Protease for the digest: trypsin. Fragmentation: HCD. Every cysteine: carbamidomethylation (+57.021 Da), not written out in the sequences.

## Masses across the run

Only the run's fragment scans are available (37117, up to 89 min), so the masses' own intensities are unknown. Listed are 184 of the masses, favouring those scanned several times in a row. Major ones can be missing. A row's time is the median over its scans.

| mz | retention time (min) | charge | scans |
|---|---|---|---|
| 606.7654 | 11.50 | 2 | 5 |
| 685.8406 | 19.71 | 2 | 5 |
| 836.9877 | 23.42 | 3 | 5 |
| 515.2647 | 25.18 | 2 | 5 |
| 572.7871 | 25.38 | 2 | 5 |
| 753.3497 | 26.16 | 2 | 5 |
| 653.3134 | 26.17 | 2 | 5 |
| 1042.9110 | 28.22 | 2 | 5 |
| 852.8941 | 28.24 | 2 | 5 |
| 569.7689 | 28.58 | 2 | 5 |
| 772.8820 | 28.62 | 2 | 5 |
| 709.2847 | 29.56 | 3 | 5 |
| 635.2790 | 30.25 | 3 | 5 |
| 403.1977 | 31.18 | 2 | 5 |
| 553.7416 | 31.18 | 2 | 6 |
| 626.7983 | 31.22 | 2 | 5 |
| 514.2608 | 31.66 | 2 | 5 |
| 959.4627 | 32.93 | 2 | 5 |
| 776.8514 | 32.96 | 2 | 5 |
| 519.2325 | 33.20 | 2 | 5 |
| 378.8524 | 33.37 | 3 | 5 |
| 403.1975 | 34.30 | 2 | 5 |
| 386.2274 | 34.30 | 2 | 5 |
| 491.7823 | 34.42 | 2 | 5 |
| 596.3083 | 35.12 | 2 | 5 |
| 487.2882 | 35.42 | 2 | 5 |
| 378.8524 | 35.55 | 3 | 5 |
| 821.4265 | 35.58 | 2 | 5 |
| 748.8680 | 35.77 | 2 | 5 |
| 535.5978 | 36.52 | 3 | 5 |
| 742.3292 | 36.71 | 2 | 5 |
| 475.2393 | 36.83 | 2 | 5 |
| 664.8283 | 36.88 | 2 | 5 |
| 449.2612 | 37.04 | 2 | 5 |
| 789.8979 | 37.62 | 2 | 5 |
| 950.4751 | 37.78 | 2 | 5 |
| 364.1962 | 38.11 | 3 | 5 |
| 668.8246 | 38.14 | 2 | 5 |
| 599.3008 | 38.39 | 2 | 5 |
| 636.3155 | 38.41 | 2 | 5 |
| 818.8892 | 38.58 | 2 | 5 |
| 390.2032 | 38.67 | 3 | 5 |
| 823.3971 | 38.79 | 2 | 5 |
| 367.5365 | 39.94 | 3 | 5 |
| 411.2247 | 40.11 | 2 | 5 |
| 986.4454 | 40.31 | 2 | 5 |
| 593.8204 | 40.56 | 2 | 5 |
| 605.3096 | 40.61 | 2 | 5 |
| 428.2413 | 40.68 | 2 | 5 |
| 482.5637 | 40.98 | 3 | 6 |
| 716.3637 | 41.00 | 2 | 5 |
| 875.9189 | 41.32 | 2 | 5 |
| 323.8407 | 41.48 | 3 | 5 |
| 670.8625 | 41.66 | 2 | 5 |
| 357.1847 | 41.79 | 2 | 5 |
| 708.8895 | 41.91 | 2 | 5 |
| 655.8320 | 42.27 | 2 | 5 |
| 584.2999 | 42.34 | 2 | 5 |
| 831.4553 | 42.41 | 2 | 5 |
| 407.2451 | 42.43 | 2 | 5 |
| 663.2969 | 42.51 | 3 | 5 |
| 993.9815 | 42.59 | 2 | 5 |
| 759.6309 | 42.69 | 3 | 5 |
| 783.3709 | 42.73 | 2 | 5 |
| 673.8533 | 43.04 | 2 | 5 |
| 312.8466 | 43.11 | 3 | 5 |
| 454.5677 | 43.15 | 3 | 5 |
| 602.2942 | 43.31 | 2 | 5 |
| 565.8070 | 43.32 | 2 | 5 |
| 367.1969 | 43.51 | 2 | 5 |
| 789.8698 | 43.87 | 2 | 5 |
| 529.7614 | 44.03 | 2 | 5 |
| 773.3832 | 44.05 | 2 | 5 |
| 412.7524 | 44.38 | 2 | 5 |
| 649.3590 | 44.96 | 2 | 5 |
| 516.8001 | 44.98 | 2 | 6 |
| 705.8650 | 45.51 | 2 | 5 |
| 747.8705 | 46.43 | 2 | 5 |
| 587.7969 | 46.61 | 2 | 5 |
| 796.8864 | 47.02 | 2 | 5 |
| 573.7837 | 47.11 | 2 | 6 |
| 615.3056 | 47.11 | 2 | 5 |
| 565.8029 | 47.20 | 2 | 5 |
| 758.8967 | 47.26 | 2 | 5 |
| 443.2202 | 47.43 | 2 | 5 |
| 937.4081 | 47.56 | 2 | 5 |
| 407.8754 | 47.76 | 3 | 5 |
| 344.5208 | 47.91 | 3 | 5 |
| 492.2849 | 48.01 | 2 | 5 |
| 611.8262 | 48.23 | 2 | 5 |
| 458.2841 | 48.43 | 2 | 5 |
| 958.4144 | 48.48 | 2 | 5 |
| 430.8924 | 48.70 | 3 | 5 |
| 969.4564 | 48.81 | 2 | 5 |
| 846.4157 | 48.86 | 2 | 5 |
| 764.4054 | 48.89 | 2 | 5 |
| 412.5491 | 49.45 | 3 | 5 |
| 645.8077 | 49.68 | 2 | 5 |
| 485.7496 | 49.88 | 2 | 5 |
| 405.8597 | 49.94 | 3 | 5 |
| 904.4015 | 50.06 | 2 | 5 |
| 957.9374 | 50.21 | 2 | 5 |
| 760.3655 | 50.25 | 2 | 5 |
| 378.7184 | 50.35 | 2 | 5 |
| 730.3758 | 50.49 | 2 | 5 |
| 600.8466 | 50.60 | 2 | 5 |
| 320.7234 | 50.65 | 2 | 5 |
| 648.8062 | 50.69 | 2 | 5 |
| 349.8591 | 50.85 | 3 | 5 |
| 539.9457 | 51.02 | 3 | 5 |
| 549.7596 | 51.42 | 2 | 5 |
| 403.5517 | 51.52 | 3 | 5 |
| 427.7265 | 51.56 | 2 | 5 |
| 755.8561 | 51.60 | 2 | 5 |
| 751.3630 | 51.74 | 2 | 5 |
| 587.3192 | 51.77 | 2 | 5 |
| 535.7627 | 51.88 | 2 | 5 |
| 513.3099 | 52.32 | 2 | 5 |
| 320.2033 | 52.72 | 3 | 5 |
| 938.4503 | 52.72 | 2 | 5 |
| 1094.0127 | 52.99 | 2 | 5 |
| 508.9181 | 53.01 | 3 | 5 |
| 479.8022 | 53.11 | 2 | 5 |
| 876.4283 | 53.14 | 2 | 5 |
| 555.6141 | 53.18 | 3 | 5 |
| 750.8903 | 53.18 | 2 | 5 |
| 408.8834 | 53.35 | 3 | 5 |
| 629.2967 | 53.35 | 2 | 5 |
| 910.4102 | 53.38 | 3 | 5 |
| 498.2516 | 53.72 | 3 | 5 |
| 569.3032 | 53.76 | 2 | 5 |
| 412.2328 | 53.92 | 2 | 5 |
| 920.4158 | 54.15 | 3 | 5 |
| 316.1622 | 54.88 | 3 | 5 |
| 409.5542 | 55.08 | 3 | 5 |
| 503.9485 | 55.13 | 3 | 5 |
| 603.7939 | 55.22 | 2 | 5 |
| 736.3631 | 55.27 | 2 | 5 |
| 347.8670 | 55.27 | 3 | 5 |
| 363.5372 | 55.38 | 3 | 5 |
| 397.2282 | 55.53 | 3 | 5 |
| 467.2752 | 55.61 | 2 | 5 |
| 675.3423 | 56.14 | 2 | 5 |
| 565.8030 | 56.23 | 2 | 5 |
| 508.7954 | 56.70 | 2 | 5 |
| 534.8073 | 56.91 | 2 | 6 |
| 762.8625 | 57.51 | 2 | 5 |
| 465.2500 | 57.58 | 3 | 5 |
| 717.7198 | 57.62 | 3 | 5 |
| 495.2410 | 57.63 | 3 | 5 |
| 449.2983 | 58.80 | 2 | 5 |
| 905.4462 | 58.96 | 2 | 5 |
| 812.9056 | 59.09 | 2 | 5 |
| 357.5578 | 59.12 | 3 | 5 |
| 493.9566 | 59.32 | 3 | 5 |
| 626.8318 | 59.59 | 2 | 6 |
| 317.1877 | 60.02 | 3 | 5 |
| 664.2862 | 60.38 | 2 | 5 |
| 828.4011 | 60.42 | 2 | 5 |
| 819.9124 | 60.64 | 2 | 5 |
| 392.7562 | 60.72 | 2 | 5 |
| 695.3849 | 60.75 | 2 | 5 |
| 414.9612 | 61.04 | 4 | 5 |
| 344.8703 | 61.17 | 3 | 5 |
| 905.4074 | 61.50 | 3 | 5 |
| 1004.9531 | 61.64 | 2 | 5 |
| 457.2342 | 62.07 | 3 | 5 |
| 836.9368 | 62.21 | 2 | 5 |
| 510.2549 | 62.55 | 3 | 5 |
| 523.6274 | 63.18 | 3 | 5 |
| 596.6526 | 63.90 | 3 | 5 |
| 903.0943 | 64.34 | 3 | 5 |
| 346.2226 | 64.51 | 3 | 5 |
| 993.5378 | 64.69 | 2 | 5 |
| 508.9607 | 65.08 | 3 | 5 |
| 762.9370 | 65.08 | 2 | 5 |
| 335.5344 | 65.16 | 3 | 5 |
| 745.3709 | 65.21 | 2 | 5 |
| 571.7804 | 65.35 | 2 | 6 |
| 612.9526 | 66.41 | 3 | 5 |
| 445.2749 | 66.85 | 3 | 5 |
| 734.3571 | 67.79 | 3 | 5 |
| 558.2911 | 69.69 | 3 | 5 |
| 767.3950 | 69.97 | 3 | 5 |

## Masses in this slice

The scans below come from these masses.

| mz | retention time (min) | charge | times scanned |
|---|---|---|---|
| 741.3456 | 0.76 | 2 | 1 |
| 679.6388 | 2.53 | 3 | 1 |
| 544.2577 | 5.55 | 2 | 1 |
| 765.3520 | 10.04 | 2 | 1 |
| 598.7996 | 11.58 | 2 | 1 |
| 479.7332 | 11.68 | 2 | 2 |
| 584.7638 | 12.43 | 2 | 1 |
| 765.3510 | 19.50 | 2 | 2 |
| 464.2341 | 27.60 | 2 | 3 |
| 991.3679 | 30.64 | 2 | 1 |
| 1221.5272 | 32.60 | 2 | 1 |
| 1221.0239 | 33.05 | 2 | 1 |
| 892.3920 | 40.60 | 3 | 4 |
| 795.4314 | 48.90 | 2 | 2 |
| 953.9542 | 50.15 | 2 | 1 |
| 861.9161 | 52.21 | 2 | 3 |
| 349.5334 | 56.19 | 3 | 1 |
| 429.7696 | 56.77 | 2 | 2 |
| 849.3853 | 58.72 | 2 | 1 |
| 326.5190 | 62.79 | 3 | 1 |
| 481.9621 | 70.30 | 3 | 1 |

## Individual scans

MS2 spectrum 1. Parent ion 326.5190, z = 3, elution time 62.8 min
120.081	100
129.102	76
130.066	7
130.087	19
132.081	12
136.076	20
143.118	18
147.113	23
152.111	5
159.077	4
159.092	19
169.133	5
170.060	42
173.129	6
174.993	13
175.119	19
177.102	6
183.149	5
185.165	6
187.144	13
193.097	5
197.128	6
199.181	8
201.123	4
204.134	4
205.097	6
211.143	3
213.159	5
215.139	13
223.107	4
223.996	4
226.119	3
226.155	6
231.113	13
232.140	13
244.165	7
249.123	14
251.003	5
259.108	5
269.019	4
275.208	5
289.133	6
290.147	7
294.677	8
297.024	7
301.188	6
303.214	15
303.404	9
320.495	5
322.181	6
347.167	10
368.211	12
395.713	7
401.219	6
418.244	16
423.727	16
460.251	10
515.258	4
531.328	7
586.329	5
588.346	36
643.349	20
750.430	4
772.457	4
Peak annotations: 147.113 is y1, 303.214 is y2, 152.111 is y2²⁺, 418.244 is y3, 531.328 is y4, 588.346 is y5, 294.677 is y5²⁺, 368.211 is y6²⁺, 129.102 is y1-H2O, 130.087 is y1-NH3, 401.219 is y3-NH3, 423.727 is y7-H2O²⁺, 215.139 is a2, 120.081 is imm(F)
Candidate: IEFGIDRK
Reliability: very high, 99%

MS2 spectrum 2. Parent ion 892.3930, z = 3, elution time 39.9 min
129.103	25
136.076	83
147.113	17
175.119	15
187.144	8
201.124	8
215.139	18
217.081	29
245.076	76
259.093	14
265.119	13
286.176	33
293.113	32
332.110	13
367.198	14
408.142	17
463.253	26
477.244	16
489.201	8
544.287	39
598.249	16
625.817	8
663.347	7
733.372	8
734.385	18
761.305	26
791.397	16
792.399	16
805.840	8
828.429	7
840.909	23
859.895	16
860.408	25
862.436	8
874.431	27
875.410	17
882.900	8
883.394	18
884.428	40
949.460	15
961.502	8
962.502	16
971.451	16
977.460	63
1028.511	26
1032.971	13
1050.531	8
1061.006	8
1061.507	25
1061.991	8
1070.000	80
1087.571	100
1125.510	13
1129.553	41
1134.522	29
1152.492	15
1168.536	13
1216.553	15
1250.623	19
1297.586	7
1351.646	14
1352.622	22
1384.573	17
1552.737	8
Peak annotations: 147.113 is y1, 734.385 is y6, 1087.571 is y9, 544.287 is y9²⁺, 1250.623 is y10, 625.817 is y10²⁺, 733.372 is y12²⁺, 1552.737 is y13, 840.909 is y15²⁺, 884.428 is y16²⁺, 977.460 is y18²⁺, 1070.000 is y20²⁺, 1134.522 is y21²⁺, 245.076 is b2, 408.142 is b3, 129.103 is y1-H2O, 875.410 is y16-H2O²⁺, 1032.971 is y19-NH3²⁺, 1061.006 is y20-H2O²⁺, 1125.510 is y21-H2O²⁺, 217.081 is a2, 265.119 is internal TY, 293.113 is internal EY, 136.076 is imm(Y)
Candidate: DEYEGQGESGASNTYPQQCSALRK
Reliability: very high, 99%

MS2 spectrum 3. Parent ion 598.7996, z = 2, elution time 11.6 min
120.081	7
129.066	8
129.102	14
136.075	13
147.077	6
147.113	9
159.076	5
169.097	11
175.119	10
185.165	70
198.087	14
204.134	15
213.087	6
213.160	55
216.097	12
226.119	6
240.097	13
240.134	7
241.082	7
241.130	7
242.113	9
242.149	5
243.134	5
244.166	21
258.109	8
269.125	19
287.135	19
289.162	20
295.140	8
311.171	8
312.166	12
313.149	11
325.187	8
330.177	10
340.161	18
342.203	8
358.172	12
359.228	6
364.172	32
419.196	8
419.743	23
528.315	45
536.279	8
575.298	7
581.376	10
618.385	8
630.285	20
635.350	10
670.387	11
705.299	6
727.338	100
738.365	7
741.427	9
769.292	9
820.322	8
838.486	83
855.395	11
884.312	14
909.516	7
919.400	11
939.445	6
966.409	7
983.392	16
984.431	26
Peak annotations: 175.119 is y1, 289.162 is y2, 630.285 is y5, 727.338 is y6, 364.172 is y6²⁺, 855.395 is y7, 984.431 is y8, 213.160 is b2, 342.203 is b3, 419.196 is y7-H2O²⁺, 185.165 is a2
Candidate: VLEQPPEDNR
Reliability: very high, 99%

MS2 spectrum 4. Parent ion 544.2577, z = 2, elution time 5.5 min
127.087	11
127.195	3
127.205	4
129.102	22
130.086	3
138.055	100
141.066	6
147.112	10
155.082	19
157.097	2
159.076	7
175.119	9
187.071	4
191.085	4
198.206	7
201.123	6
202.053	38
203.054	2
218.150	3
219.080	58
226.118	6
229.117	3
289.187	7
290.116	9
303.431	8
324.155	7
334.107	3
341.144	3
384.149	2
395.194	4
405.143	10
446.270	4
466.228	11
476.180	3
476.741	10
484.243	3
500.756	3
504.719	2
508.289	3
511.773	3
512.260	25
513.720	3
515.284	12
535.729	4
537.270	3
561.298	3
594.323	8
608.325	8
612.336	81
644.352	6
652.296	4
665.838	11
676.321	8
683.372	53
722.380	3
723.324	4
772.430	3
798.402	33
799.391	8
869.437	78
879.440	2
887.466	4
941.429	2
Peak annotations: 147.112 is y1, 218.150 is y2, 289.187 is y3, 515.284 is y5, 612.336 is y6, 683.372 is y7, 798.402 is y8, 869.437 is y9, 219.080 is b2, 290.116 is b3, 405.143 is b4, 476.180 is b5, 129.102 is y1-H2O, 130.086 is y1-NH3, 201.123 is y2-NH3, 594.323 is y6-H2O, 155.082 is b2-CH4SO, 226.118 is b3-CH4SO, 341.144 is b4-CH4SO, 191.085 is a2, 512.260 is precursor-CH4SO²⁺, 159.076 is internal AD-CO, 187.071 is internal AD, 324.155 is internal PPE, 334.107 is internal M(ox)AD, 395.194 is internal APPE, 466.228 is internal PPEAA
Candidate: AM(ox)ADAPPEAAK
Reliability: very high, 99%

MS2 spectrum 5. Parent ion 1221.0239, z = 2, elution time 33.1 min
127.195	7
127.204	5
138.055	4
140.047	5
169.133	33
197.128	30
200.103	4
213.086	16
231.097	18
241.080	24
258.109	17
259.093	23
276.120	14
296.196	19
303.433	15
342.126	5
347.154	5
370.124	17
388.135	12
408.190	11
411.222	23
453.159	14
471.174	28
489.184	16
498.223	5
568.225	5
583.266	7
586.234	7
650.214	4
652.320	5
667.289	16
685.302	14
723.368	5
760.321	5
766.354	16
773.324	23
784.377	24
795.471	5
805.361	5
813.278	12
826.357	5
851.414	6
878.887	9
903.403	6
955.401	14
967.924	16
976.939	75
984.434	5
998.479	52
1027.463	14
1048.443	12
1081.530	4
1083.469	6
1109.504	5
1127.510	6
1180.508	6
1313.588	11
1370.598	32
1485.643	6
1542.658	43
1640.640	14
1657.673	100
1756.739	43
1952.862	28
Peak annotations: 276.120 is y2, 347.154 is y3, 773.324 is y7, 998.479 is y9, 1127.510 is y10, 1313.588 is y12, 1370.598 is y13, 1485.643 is y14, 1542.658 is y15, 1657.673 is y16, 1756.739 is y17, 878.887 is y17²⁺, 1952.862 is y19, 976.939 is y19²⁺, 1027.463 is y20²⁺, 259.093 is b2, 388.135 is b3, 489.184 is b4, 586.234 is b5, 685.302 is b6, 784.377 is b7, 1083.469 is b21²⁺, 258.109 is y2-H2O, 1109.504 is y10-H2O, 1640.640 is y16-NH3, 967.924 is y19-H2O²⁺, 241.080 is b2-H2O, 370.124 is b3-H2O, 471.174 is b4-H2O, 568.225 is b5-H2O, 667.289 is b6-H2O, 766.354 is b7-H2O, 826.357 is b16-NH3²⁺, 231.097 is a2, 169.133 is internal PV-CO, 197.128 is internal PV, 200.103 is internal AQ, 296.196 is internal PVV, 411.222 is internal PVVN(deam), 498.223 is internal PEEAA
Candidate: EEETPVVN(deam)GDGGEEPKPEEAAQE
Reliability: very high, 98%

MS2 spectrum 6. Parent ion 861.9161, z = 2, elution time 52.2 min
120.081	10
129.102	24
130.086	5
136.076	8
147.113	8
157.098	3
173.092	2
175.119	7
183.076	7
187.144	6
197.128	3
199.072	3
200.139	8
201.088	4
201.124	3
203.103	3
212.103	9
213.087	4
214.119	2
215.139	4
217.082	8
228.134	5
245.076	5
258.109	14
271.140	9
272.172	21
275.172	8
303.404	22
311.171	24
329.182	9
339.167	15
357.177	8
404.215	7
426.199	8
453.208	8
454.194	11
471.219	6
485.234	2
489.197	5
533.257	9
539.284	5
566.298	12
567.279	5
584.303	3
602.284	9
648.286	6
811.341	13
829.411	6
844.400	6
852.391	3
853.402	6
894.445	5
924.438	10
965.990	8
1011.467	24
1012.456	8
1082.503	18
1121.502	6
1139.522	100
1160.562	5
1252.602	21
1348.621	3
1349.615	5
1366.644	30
Peak annotations: 147.113 is y1, 275.172 is y3, 404.215 is y4, 533.257 is y5, 648.286 is y6, 811.341 is y7, 924.438 is y8, 1011.467 is y9, 1082.503 is y10, 1139.522 is y11, 1252.602 is y12, 1366.644 is y13, 201.088 is b2, 258.109 is b3, 357.177 is b4, 471.219 is b5, 584.303 is b6, 129.102 is y1-H2O, 130.086 is y1-NH3, 200.139 is y2-H2O, 201.124 is y2-NH3, 1121.502 is y11-H2O, 1348.621 is y13-H2O, 1349.615 is y13-NH3, 183.076 is b2-H2O, 339.167 is b4-H2O, 453.208 is b5-H2O, 454.194 is b5-NH3, 566.298 is b6-H2O, 567.279 is b6-NH3, 173.092 is a2, 329.182 is a4, 853.402 is precursor-NH3²⁺, 157.098 is internal GV, 214.119 is internal VN, 217.082 is internal DE-CO, 228.134 is internal NI, 245.076 is internal DE, 271.140 is internal GVN, 136.076 is imm(Y)
Candidate: EAGVNIGASLYDEEGAK
Reliability: very high, 99%

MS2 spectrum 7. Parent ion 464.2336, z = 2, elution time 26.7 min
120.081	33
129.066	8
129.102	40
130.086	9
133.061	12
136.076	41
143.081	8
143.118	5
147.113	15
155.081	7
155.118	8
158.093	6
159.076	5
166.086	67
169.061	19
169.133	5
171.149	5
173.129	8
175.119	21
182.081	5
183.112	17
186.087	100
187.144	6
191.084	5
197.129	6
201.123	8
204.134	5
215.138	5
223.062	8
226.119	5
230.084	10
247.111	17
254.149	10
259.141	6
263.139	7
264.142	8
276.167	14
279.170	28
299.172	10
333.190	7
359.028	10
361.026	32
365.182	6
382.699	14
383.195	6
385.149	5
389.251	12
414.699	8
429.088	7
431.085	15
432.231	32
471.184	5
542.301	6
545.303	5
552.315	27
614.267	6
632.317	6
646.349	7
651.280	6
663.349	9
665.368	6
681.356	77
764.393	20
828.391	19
Peak annotations: 175.119 is y1, 276.167 is y2, 389.251 is y3, 552.315 is y4, 681.356 is y5, 828.391 is y6, 414.699 is y6²⁺, 247.111 is b2, 158.093 is y1-NH3, 259.141 is y2-NH3, 663.349 is y5-H2O, 764.393 is y6-CH4SO, 382.699 is y6-CH4SO²⁺, 183.112 is b2-CH4SO, 432.231 is precursor-CH4SO²⁺, 136.076 is imm(Y)
Candidate: VM(ox)EYITR
Reliability: very high, 99%

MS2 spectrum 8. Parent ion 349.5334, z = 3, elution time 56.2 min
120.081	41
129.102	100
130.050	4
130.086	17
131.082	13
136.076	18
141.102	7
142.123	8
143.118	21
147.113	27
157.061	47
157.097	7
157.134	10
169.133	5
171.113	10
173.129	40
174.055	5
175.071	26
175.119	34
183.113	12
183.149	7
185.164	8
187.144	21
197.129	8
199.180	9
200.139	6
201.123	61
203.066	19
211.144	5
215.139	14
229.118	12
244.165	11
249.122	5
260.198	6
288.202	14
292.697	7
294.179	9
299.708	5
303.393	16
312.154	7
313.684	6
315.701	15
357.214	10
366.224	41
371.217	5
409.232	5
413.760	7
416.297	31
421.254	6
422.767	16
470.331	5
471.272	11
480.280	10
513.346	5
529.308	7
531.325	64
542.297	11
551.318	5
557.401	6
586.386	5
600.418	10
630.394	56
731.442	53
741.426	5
Peak annotations: 175.119 is y1, 288.202 is y2, 416.297 is y3, 531.325 is y4, 630.394 is y5, 315.701 is y5²⁺, 731.442 is y6, 366.224 is y6²⁺, 422.767 is y7²⁺, 480.280 is y8²⁺, 203.066 is b2, 200.139 is y3-NH3²⁺, 413.760 is y7-H2O²⁺, 471.272 is y8-H2O²⁺, 175.071 is a2, 357.214 is internal DKL
Candidate: SDLTVDKLR
Reliability: very high, 99%

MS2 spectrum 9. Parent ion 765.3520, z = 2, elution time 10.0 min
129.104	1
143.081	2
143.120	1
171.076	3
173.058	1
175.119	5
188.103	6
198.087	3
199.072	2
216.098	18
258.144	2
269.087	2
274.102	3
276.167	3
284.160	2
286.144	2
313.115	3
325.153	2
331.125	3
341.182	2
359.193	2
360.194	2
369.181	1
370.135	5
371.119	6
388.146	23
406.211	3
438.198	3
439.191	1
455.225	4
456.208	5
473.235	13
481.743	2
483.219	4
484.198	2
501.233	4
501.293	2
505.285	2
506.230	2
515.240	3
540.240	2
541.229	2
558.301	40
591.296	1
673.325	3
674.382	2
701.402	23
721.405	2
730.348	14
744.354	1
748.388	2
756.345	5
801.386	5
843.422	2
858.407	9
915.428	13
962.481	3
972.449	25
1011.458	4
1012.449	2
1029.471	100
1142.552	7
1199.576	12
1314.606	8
Peak annotations: 175.119 is y1, 276.167 is y2, 558.301 is y5, 673.325 is y6, 730.348 is y7, 801.386 is y8, 858.407 is y9, 915.428 is y10, 972.449 is y11, 1029.471 is y12, 515.240 is y12²⁺, 1142.552 is y13, 1199.576 is y14, 1314.606 is y15, 216.098 is b2, 331.125 is b3, 388.146 is b4, 501.233 is b5, 1011.458 is y12-H2O, 1012.449 is y12-NH3, 506.230 is y12-H2O²⁺, 198.087 is b2-H2O, 199.072 is b2-NH3, 313.115 is b3-H2O, 370.135 is b4-H2O, 371.119 is b4-NH3, 483.219 is b5-H2O, 540.240 is b6-H2O, 541.229 is b6-NH3, 188.103 is a2, 473.235 is a5, 756.345 is precursor-H2O²⁺, 274.102 is internal TDG
Candidate: NTDGIGGGGAGDGPQTR
Reliability: very high, 99%

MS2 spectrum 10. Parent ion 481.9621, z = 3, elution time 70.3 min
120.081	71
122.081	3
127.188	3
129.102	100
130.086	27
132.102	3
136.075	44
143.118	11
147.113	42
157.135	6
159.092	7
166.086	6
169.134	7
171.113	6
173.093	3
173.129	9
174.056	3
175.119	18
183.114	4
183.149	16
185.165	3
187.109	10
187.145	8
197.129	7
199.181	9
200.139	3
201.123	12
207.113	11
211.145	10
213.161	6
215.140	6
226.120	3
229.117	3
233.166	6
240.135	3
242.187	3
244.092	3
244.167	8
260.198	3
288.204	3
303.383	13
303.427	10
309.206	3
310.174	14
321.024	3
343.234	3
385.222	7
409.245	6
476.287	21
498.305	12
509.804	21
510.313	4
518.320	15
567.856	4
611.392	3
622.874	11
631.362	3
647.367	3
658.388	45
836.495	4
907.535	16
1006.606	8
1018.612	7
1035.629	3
Peak annotations: 147.113 is y1, 310.174 is y2, 409.245 is y3, 622.874 is y10²⁺, 658.388 is y11²⁺, 200.139 is b2, 1035.629 is b9, 518.320 is b9²⁺, 567.856 is b10²⁺, 129.102 is y1-H2O, 130.086 is y1-NH3, 183.114 is b2-NH3, 1018.612 is b9-NH3, 509.804 is b9-NH3²⁺, 476.287 is precursor-NH3³⁺, 136.075 is imm(Y)
Candidate: KALRLPLQDVYK
Reliability: high, 90%

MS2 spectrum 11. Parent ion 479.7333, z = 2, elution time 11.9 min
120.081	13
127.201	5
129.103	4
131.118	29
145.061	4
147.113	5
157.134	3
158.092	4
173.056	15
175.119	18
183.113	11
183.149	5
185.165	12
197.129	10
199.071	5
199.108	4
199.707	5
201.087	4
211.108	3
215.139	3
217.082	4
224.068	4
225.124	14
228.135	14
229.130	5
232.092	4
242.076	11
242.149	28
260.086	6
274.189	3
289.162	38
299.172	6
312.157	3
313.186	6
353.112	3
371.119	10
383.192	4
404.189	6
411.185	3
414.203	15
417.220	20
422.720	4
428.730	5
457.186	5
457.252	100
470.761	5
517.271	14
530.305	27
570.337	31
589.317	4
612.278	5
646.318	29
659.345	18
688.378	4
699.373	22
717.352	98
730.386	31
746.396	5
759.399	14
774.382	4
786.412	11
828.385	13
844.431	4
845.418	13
Peak annotations: 175.119 is y1, 457.252 is y4, 229.130 is y4²⁺, 570.337 is y5, 699.373 is y6, 786.412 is y7, 173.056 is b2, 260.086 is b3, 158.092 is y1-NH3, 242.076 is b3-H2O, 371.119 is b4-H2O, 145.061 is a2, 232.092 is a3
Candidate: DGSELPNAR
Reliability: very high, 98%
Probably mixed in: LNAELANGR (2+), giving 228.135 is b2, 299.172 is b3, 417.220 is y4, 530.305 is y5, 659.345 is y6, 730.386 is y7, 844.431 is y8

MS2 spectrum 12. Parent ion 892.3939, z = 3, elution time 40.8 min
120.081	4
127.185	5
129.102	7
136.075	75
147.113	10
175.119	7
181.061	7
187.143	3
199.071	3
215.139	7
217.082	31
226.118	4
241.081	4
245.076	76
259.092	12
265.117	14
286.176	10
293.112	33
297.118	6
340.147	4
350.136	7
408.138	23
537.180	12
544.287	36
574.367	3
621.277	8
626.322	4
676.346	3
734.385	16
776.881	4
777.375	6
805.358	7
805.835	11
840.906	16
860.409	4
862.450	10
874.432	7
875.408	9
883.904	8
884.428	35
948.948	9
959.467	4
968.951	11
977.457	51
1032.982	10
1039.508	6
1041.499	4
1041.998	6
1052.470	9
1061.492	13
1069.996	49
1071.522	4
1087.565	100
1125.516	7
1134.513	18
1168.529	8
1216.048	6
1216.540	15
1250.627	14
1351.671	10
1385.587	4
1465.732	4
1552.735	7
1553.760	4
The same precursor as scan 2. The peaks in common include scan 2's y9²⁺, y10, y13, y15²⁺, y16²⁺, y18²⁺, y20²⁺ and y21²⁺.
Peak annotations: 147.113 is y1, 574.367 is y5, 734.385 is y6, 862.450 is y7, 1087.565 is y9, 544.287 is y9²⁺, 1250.627 is y10, 1351.671 is y11, 676.346 is y11²⁺, 1465.732 is y12, 1552.735 is y13, 776.881 is y13²⁺, 840.906 is y15²⁺, 884.428 is y16²⁺, 948.948 is y17²⁺, 977.457 is y18²⁺, 1041.499 is y19²⁺, 1069.996 is y20²⁺, 1134.513 is y21²⁺, 1216.048 is y22²⁺, 245.076 is b2, 408.138 is b3, 537.180 is b4, 129.102 is y1-H2O, 875.408 is y16-H2O²⁺, 968.951 is y18-NH3²⁺, 1032.982 is y19-NH3²⁺, 1061.492 is y20-NH3²⁺, 1125.516 is y21-H2O²⁺, 217.082 is a2, 226.118 is internal PQ, 265.117 is internal TY, 293.112 is internal EY, 350.136 is internal YEG, 136.075 is imm(Y), 1041.998 is y19²⁺ isotope, 1216.540 is y22²⁺ isotope
Candidate: DEYEGQGESGASNTYPQQCSALRK
Reliability: very high, 99%

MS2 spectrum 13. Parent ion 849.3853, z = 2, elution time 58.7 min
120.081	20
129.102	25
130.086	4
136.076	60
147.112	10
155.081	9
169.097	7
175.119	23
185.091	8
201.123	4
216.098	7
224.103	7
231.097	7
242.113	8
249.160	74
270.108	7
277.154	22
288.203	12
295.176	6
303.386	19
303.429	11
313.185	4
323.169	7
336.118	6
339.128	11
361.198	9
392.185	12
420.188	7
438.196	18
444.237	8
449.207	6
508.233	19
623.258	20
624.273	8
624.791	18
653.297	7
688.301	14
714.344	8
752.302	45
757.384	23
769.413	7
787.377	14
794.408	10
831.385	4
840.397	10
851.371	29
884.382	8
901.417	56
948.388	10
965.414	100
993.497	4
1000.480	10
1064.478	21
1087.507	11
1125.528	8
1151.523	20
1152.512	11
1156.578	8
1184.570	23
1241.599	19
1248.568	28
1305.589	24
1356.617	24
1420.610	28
Peak annotations: none made
Candidate: unknown
A peptide near this m/z would explain some peaks: LYDGPSVNVEDM(ox)WR (2+), giving 175.119 is y1, 277.154 is b2, 361.198 is y2, 392.185 is b3, 449.207 is b4, 508.233 is y3, 623.258 is y4, 752.302 is y5, 851.371 is y6, 965.414 is y7, 1064.478 is y8, 1248.568 is y10, 1305.589 is y11, 1420.610 is y12

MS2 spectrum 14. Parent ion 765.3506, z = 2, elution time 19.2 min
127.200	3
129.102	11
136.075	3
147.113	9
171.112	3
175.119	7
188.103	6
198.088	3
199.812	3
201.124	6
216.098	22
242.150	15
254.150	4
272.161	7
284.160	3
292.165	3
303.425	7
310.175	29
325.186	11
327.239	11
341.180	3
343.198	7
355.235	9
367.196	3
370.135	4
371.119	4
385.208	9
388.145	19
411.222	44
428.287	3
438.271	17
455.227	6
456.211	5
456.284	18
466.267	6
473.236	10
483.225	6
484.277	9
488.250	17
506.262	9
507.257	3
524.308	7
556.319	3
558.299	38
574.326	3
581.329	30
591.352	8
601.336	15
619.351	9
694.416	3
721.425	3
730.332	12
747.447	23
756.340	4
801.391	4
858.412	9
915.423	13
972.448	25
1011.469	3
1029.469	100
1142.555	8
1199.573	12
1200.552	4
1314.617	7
The same precursor as scan 9, but 9 min later. Shared peaks include that scan's y8, y9, y10, y11, y12, y13, y14 and y15.
Peak annotations: 175.119 is y1, 558.299 is y5, 801.391 is y8, 858.412 is y9, 915.423 is y10, 972.448 is y11, 1029.469 is y12, 1142.555 is y13, 1199.573 is y14, 1314.617 is y15, 216.098 is b2, 388.145 is b4, 1011.469 is y12-H2O, 198.088 is b2-H2O, 370.135 is b4-H2O, 371.119 is b4-NH3, 483.225 is b5-H2O, 188.103 is a2, 756.340 is precursor-H2O²⁺, 171.112 is internal GI
Candidate: NTDGIGGGGAGDGPQTR
Reliability: very high, 99%

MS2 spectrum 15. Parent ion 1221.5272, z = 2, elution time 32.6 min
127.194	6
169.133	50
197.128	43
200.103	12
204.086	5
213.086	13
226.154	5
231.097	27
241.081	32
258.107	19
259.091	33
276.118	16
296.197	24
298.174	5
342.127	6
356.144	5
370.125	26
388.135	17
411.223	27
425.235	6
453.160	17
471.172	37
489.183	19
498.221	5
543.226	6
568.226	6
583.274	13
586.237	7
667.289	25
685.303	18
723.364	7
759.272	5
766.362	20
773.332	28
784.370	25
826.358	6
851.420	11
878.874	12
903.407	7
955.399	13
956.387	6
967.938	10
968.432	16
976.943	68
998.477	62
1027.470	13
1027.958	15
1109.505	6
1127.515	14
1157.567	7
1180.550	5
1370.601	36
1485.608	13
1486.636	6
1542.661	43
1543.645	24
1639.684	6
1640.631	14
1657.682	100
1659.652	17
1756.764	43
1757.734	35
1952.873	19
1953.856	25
Peak annotations: 276.118 is y2, 773.332 is y7, 998.477 is y9, 1127.515 is y10, 1370.601 is y13, 1485.608 is y14, 1542.661 is y15, 1657.682 is y16, 1756.764 is y17, 878.874 is y17²⁺, 1952.873 is y19, 976.943 is y19²⁺, 1027.470 is y20²⁺, 259.091 is b2, 388.135 is b3, 489.183 is b4, 586.237 is b5, 685.303 is b6, 784.370 is b7, 258.107 is y2-H2O, 1109.505 is y10-H2O, 1639.684 is y16-H2O, 1640.631 is y16-NH3, 967.938 is y19-H2O²⁺, 968.432 is y19-NH3²⁺, 241.081 is b2-H2O, 370.125 is b3-H2O, 471.172 is b4-H2O, 568.226 is b5-H2O, 667.289 is b6-H2O, 766.362 is b7-H2O, 826.358 is b16-NH3²⁺, 231.097 is a2, 169.133 is internal PV-CO, 197.128 is internal PV, 200.103 is internal AQ, 226.154 is internal PK, 296.197 is internal PVV, 298.174 is internal TPV, 356.144 is internal EEP, 411.223 is internal PVVN(deam), 498.221 is internal PEEAA, 583.274 is internal PVVN(deam)GD
Candidate: EEETPVVN(deam)GDGGEEPKPEEAAQE selected as M+1
Reliability: high, 90%

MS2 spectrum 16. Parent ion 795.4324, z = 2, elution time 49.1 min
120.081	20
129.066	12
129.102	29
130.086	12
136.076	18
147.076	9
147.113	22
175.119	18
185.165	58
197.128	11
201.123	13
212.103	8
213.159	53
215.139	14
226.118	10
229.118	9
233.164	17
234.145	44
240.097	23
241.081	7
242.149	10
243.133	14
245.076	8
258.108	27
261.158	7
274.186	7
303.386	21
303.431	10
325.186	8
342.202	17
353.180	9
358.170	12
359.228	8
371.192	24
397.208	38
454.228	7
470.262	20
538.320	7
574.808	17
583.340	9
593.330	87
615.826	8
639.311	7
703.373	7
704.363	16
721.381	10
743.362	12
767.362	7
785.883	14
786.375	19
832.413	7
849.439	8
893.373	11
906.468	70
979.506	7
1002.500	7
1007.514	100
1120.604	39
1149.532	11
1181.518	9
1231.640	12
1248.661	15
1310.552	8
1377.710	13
Peak annotations: 147.113 is y1, 234.145 is y2, 397.208 is y3, 593.330 is y5, 721.381 is y6, 849.439 is y7, 906.468 is y8, 1007.514 is y9, 1120.604 is y10, 1248.661 is y11, 1377.710 is y12, 213.159 is b2, 342.202 is b3, 470.262 is b4, 583.340 is b5, 129.102 is y1-H2O, 130.086 is y1-NH3, 703.373 is y6-H2O, 704.363 is y6-NH3, 832.413 is y7-NH3, 1231.640 is y11-NH3, 615.826 is y11-H2O²⁺, 185.165 is a2, 197.128 is internal PV, 215.139 is internal LT, 226.118 is internal QP, 240.097 is internal EQ-H2O, 242.149 is internal QL, 243.133 is internal LE, 258.108 is internal EQ, 325.186 is internal QPV, 353.180 is internal LEQ-H2O, 371.192 is internal LEQ, 136.076 is imm(Y)
Candidate: VLEQLTGQQPVYSK
Reliability: very high, 99%

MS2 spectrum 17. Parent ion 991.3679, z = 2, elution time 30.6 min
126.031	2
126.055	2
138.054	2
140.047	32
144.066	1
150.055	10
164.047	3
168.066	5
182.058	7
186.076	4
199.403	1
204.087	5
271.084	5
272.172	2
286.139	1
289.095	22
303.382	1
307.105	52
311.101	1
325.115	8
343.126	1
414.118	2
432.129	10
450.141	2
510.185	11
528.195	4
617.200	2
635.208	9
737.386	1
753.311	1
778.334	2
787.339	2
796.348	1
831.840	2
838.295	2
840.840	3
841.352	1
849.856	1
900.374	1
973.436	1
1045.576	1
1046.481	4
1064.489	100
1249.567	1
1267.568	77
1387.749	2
Peak annotations: none made
Candidate: no reliable match

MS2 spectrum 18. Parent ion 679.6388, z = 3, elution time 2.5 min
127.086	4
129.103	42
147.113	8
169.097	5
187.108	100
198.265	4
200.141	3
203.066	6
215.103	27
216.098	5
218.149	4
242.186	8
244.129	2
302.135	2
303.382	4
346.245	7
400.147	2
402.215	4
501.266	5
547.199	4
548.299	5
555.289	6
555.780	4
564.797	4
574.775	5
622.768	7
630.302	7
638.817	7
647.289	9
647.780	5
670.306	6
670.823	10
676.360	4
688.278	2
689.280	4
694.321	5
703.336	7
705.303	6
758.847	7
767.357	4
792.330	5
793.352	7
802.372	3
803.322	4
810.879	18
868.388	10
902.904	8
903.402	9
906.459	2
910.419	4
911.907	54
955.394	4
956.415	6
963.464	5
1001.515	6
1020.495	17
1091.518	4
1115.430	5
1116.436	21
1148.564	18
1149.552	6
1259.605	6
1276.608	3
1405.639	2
Peak annotations: 147.113 is y1, 218.149 is y2, 346.245 is y3, 548.299 is y5, 676.360 is y6, 906.459 is y8, 963.464 is y9, 1020.495 is y10, 1091.518 is y11, 1148.564 is y12, 574.775 is y12²⁺, 1276.608 is y13, 638.817 is y13²⁺, 1405.639 is y14, 703.336 is y14²⁺, 767.357 is y15²⁺, 810.879 is y16²⁺, 868.388 is y17²⁺, 911.907 is y18²⁺, 215.103 is b2, 302.135 is b3, 129.103 is y1-H2O, 200.141 is y2-H2O, 1259.605 is y13-NH3, 630.302 is y13-NH3²⁺, 694.321 is y14-H2O²⁺, 758.847 is y15-NH3²⁺, 802.372 is y16-NH3²⁺, 902.904 is y18-H2O²⁺, 903.402 is y18-NH3²⁺, 187.108 is a2, 203.066 is internal SD, 216.098 is internal SQ, 244.129 is internal DK
Candidate: DVSDSQEQGAGGTEQSDKAK
Reliability: very high, 99%

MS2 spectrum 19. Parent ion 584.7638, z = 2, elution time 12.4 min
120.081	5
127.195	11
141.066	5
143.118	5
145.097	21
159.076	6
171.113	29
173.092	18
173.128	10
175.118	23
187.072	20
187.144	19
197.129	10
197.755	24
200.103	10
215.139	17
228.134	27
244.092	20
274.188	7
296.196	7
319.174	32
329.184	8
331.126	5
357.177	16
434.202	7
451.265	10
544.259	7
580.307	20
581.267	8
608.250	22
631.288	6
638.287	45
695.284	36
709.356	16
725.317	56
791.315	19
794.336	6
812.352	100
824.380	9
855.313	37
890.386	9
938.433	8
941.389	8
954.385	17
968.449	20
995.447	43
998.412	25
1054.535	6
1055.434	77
Peak annotations: 175.118 is y1, 319.174 is y3, 434.202 is y4, 581.267 is y5, 638.287 is y6, 725.317 is y7, 812.352 is y8, 941.389 is y9, 998.412 is y10, 1055.434 is y11, 171.113 is b2, 228.134 is b3, 357.177 is b4, 794.336 is y8-H2O, 143.118 is a2, 329.184 is a4, 159.076 is internal GE-CO, 187.072 is internal GE, 244.092 is internal GGE, 331.126 is internal GGES, 120.081 is imm(F)
Candidate: LGGESSGFDSGR
Reliability: very high, 99%

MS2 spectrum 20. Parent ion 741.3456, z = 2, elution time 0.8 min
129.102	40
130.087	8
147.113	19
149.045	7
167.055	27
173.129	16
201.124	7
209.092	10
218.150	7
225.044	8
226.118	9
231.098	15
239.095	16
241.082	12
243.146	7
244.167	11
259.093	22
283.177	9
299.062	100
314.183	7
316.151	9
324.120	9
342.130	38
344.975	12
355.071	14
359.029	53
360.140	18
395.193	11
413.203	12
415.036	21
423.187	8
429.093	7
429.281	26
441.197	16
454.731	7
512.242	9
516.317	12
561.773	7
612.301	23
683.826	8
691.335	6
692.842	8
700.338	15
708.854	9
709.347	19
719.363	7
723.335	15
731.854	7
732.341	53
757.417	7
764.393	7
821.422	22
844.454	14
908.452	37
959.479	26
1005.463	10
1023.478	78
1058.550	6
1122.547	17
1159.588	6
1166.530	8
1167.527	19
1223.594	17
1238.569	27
Peak annotations: 147.113 is y1, 429.281 is y4, 516.317 is y5, 764.393 is y7, 821.422 is y8, 908.452 is y9, 454.731 is y9²⁺, 1023.478 is y10, 512.242 is y10²⁺, 1122.547 is y11, 561.773 is y11²⁺, 1223.594 is y12, 612.301 is y12²⁺, 259.093 is b2, 360.140 is b3, 129.102 is y1-H2O, 130.087 is y1-NH3, 757.417 is y8-CH4SO, 844.454 is y9-CH4SO, 959.479 is y10-CH4SO, 1005.463 is y10-H2O, 1058.550 is y11-CH4SO, 241.082 is b2-H2O, 342.130 is b3-H2O, 441.197 is b4-H2O, 231.098 is a2, 709.347 is precursor-CH4SO²⁺, 732.341 is precursor-H2O²⁺, 173.129 is internal TV-CO, 201.124 is internal TV, 283.177 is internal PGK, 316.151 is internal TVD
Candidate: EETVDSGTM(ox)SPGKK
Reliability: very high, 99%

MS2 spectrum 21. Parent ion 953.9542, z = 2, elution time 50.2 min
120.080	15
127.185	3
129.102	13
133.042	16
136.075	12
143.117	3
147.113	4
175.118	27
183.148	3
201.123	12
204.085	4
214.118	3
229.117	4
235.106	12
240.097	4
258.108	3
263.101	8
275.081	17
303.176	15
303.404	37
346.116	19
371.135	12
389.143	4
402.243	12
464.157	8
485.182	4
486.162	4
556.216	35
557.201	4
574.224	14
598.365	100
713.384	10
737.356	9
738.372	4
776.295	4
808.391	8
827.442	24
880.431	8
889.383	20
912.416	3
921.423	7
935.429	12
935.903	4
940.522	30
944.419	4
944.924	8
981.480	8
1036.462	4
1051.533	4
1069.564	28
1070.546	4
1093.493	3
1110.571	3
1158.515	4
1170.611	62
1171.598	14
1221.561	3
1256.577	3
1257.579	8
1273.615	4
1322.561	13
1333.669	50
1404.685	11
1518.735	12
Peak annotations: 175.118 is y1, 303.176 is y2, 402.243 is y3, 598.365 is y5, 713.384 is y6, 827.442 is y7, 940.522 is y8, 1069.564 is y9, 1170.611 is y10, 1333.669 is y11, 1404.685 is y12, 1518.735 is y13, 229.117 is b2, 389.143 is b3, 574.224 is b5, 1051.533 is y9-H2O, 880.431 is y15-H2O²⁺, 371.135 is b3-H2O, 485.182 is b4-H2O, 486.162 is b4-NH3, 556.216 is b5-H2O, 557.201 is b5-NH3, 201.123 is a2, 235.106 is internal AY, 275.081 is internal CN, 346.116 is internal CNA, 133.042 is imm(C(cam)), 136.075 is imm(Y)
Candidate: EVCNAYTELNDPVVQR
Reliability: very high, 99%

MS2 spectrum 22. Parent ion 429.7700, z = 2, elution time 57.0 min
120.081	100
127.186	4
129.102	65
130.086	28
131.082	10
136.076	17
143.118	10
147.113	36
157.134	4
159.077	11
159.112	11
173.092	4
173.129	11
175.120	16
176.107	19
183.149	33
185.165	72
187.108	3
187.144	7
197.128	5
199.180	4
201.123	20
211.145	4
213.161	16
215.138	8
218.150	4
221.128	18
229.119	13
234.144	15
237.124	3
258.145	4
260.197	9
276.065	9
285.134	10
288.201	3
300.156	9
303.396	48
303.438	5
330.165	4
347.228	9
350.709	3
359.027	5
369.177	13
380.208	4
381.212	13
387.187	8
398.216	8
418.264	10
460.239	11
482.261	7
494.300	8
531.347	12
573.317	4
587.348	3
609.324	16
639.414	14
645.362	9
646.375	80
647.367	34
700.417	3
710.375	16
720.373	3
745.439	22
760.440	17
Peak annotations: 147.113 is y1, 260.197 is y2, 347.228 is y3, 418.264 is y4, 531.347 is y5, 646.375 is y6, 745.439 is y7, 213.161 is b2, 129.102 is y1-H2O, 130.086 is y1-NH3, 201.123 is y4-NH3²⁺, 494.300 is b5-H2O, 185.165 is a2, 300.156 is internal DIA, 387.187 is internal DIAS
Candidate: LVDIASIK
Reliability: very high, 99%

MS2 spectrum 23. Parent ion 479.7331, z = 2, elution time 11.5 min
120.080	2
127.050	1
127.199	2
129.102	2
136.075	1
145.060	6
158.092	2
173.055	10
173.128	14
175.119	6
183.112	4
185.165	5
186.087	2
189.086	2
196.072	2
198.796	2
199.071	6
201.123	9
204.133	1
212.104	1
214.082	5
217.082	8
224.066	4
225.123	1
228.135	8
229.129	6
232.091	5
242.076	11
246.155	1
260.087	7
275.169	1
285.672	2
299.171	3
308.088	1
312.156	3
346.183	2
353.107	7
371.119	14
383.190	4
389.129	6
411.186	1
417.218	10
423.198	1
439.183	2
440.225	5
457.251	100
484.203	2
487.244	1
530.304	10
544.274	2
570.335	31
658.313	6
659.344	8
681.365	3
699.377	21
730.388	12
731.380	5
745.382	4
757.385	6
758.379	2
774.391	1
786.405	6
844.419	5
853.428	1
The same precursor as scan 11 and at about the same time. Recurring here: scan 11's b2, b3, y1, y4, y4²⁺, y5, y6 and y7.
Peak annotations: 175.119 is y1, 246.155 is y2, 457.251 is y4, 229.129 is y4²⁺, 570.335 is y5, 285.672 is y5²⁺, 699.377 is y6, 786.405 is y7, 173.055 is b2, 260.087 is b3, 389.129 is b4, 158.092 is y1-NH3, 440.225 is y4-NH3, 681.365 is y6-H2O, 242.076 is b3-H2O, 371.119 is b4-H2O, 484.203 is b5-H2O, 145.060 is a2, 232.091 is a3, 186.087 is internal NA, 189.086 is internal SE-CO, 199.071 is internal SE-H2O, 212.104 is internal PN, 217.082 is internal SE
Candidate: DGSELPNAR
Reliability: very high, 99%
Probably mixed in: LNAELANGR (2+), giving 228.135 is b2, 299.171 is b3, 346.183 is y3, 417.218 is y4, 530.304 is y5, 659.344 is y6, 730.388 is y7

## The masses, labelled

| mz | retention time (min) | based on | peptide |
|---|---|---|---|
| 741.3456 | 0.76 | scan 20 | EETVDSGTM(ox)SPGKK |
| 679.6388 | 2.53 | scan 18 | DVSDSQEQGAGGTEQSDKAK |
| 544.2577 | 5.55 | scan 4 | AM(ox)ADAPPEAAK |
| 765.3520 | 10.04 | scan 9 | NTDGIGGGGAGDGPQTR |
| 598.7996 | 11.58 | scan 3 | VLEQPPEDNR |
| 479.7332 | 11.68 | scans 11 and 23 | DGSELPNAR |
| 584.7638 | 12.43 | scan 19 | LGGESSGFDSGR |
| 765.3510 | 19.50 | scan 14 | NTDGIGGGGAGDGPQTR |
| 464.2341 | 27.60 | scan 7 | VM(ox)EYITR |
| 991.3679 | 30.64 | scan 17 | not assigned |
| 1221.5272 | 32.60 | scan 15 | EEETPVVN(deam)GDGGEEPKPEEAAQE selected as M+1 |
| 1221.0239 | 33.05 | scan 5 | EEETPVVN(deam)GDGGEEPKPEEAAQE |
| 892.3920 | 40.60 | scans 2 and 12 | DEYEGQGESGASNTYPQQCSALRK |
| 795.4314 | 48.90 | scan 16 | VLEQLTGQQPVYSK |
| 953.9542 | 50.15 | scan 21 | EVCNAYTELNDPVVQR |
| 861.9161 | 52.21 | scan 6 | EAGVNIGASLYDEEGAK |
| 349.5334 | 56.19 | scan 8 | SDLTVDKLR |
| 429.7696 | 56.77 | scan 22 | LVDIASIK |
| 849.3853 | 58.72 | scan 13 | not assigned |
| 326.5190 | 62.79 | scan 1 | IEFGIDRK |
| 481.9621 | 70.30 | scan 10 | KALRLPLQDVYK |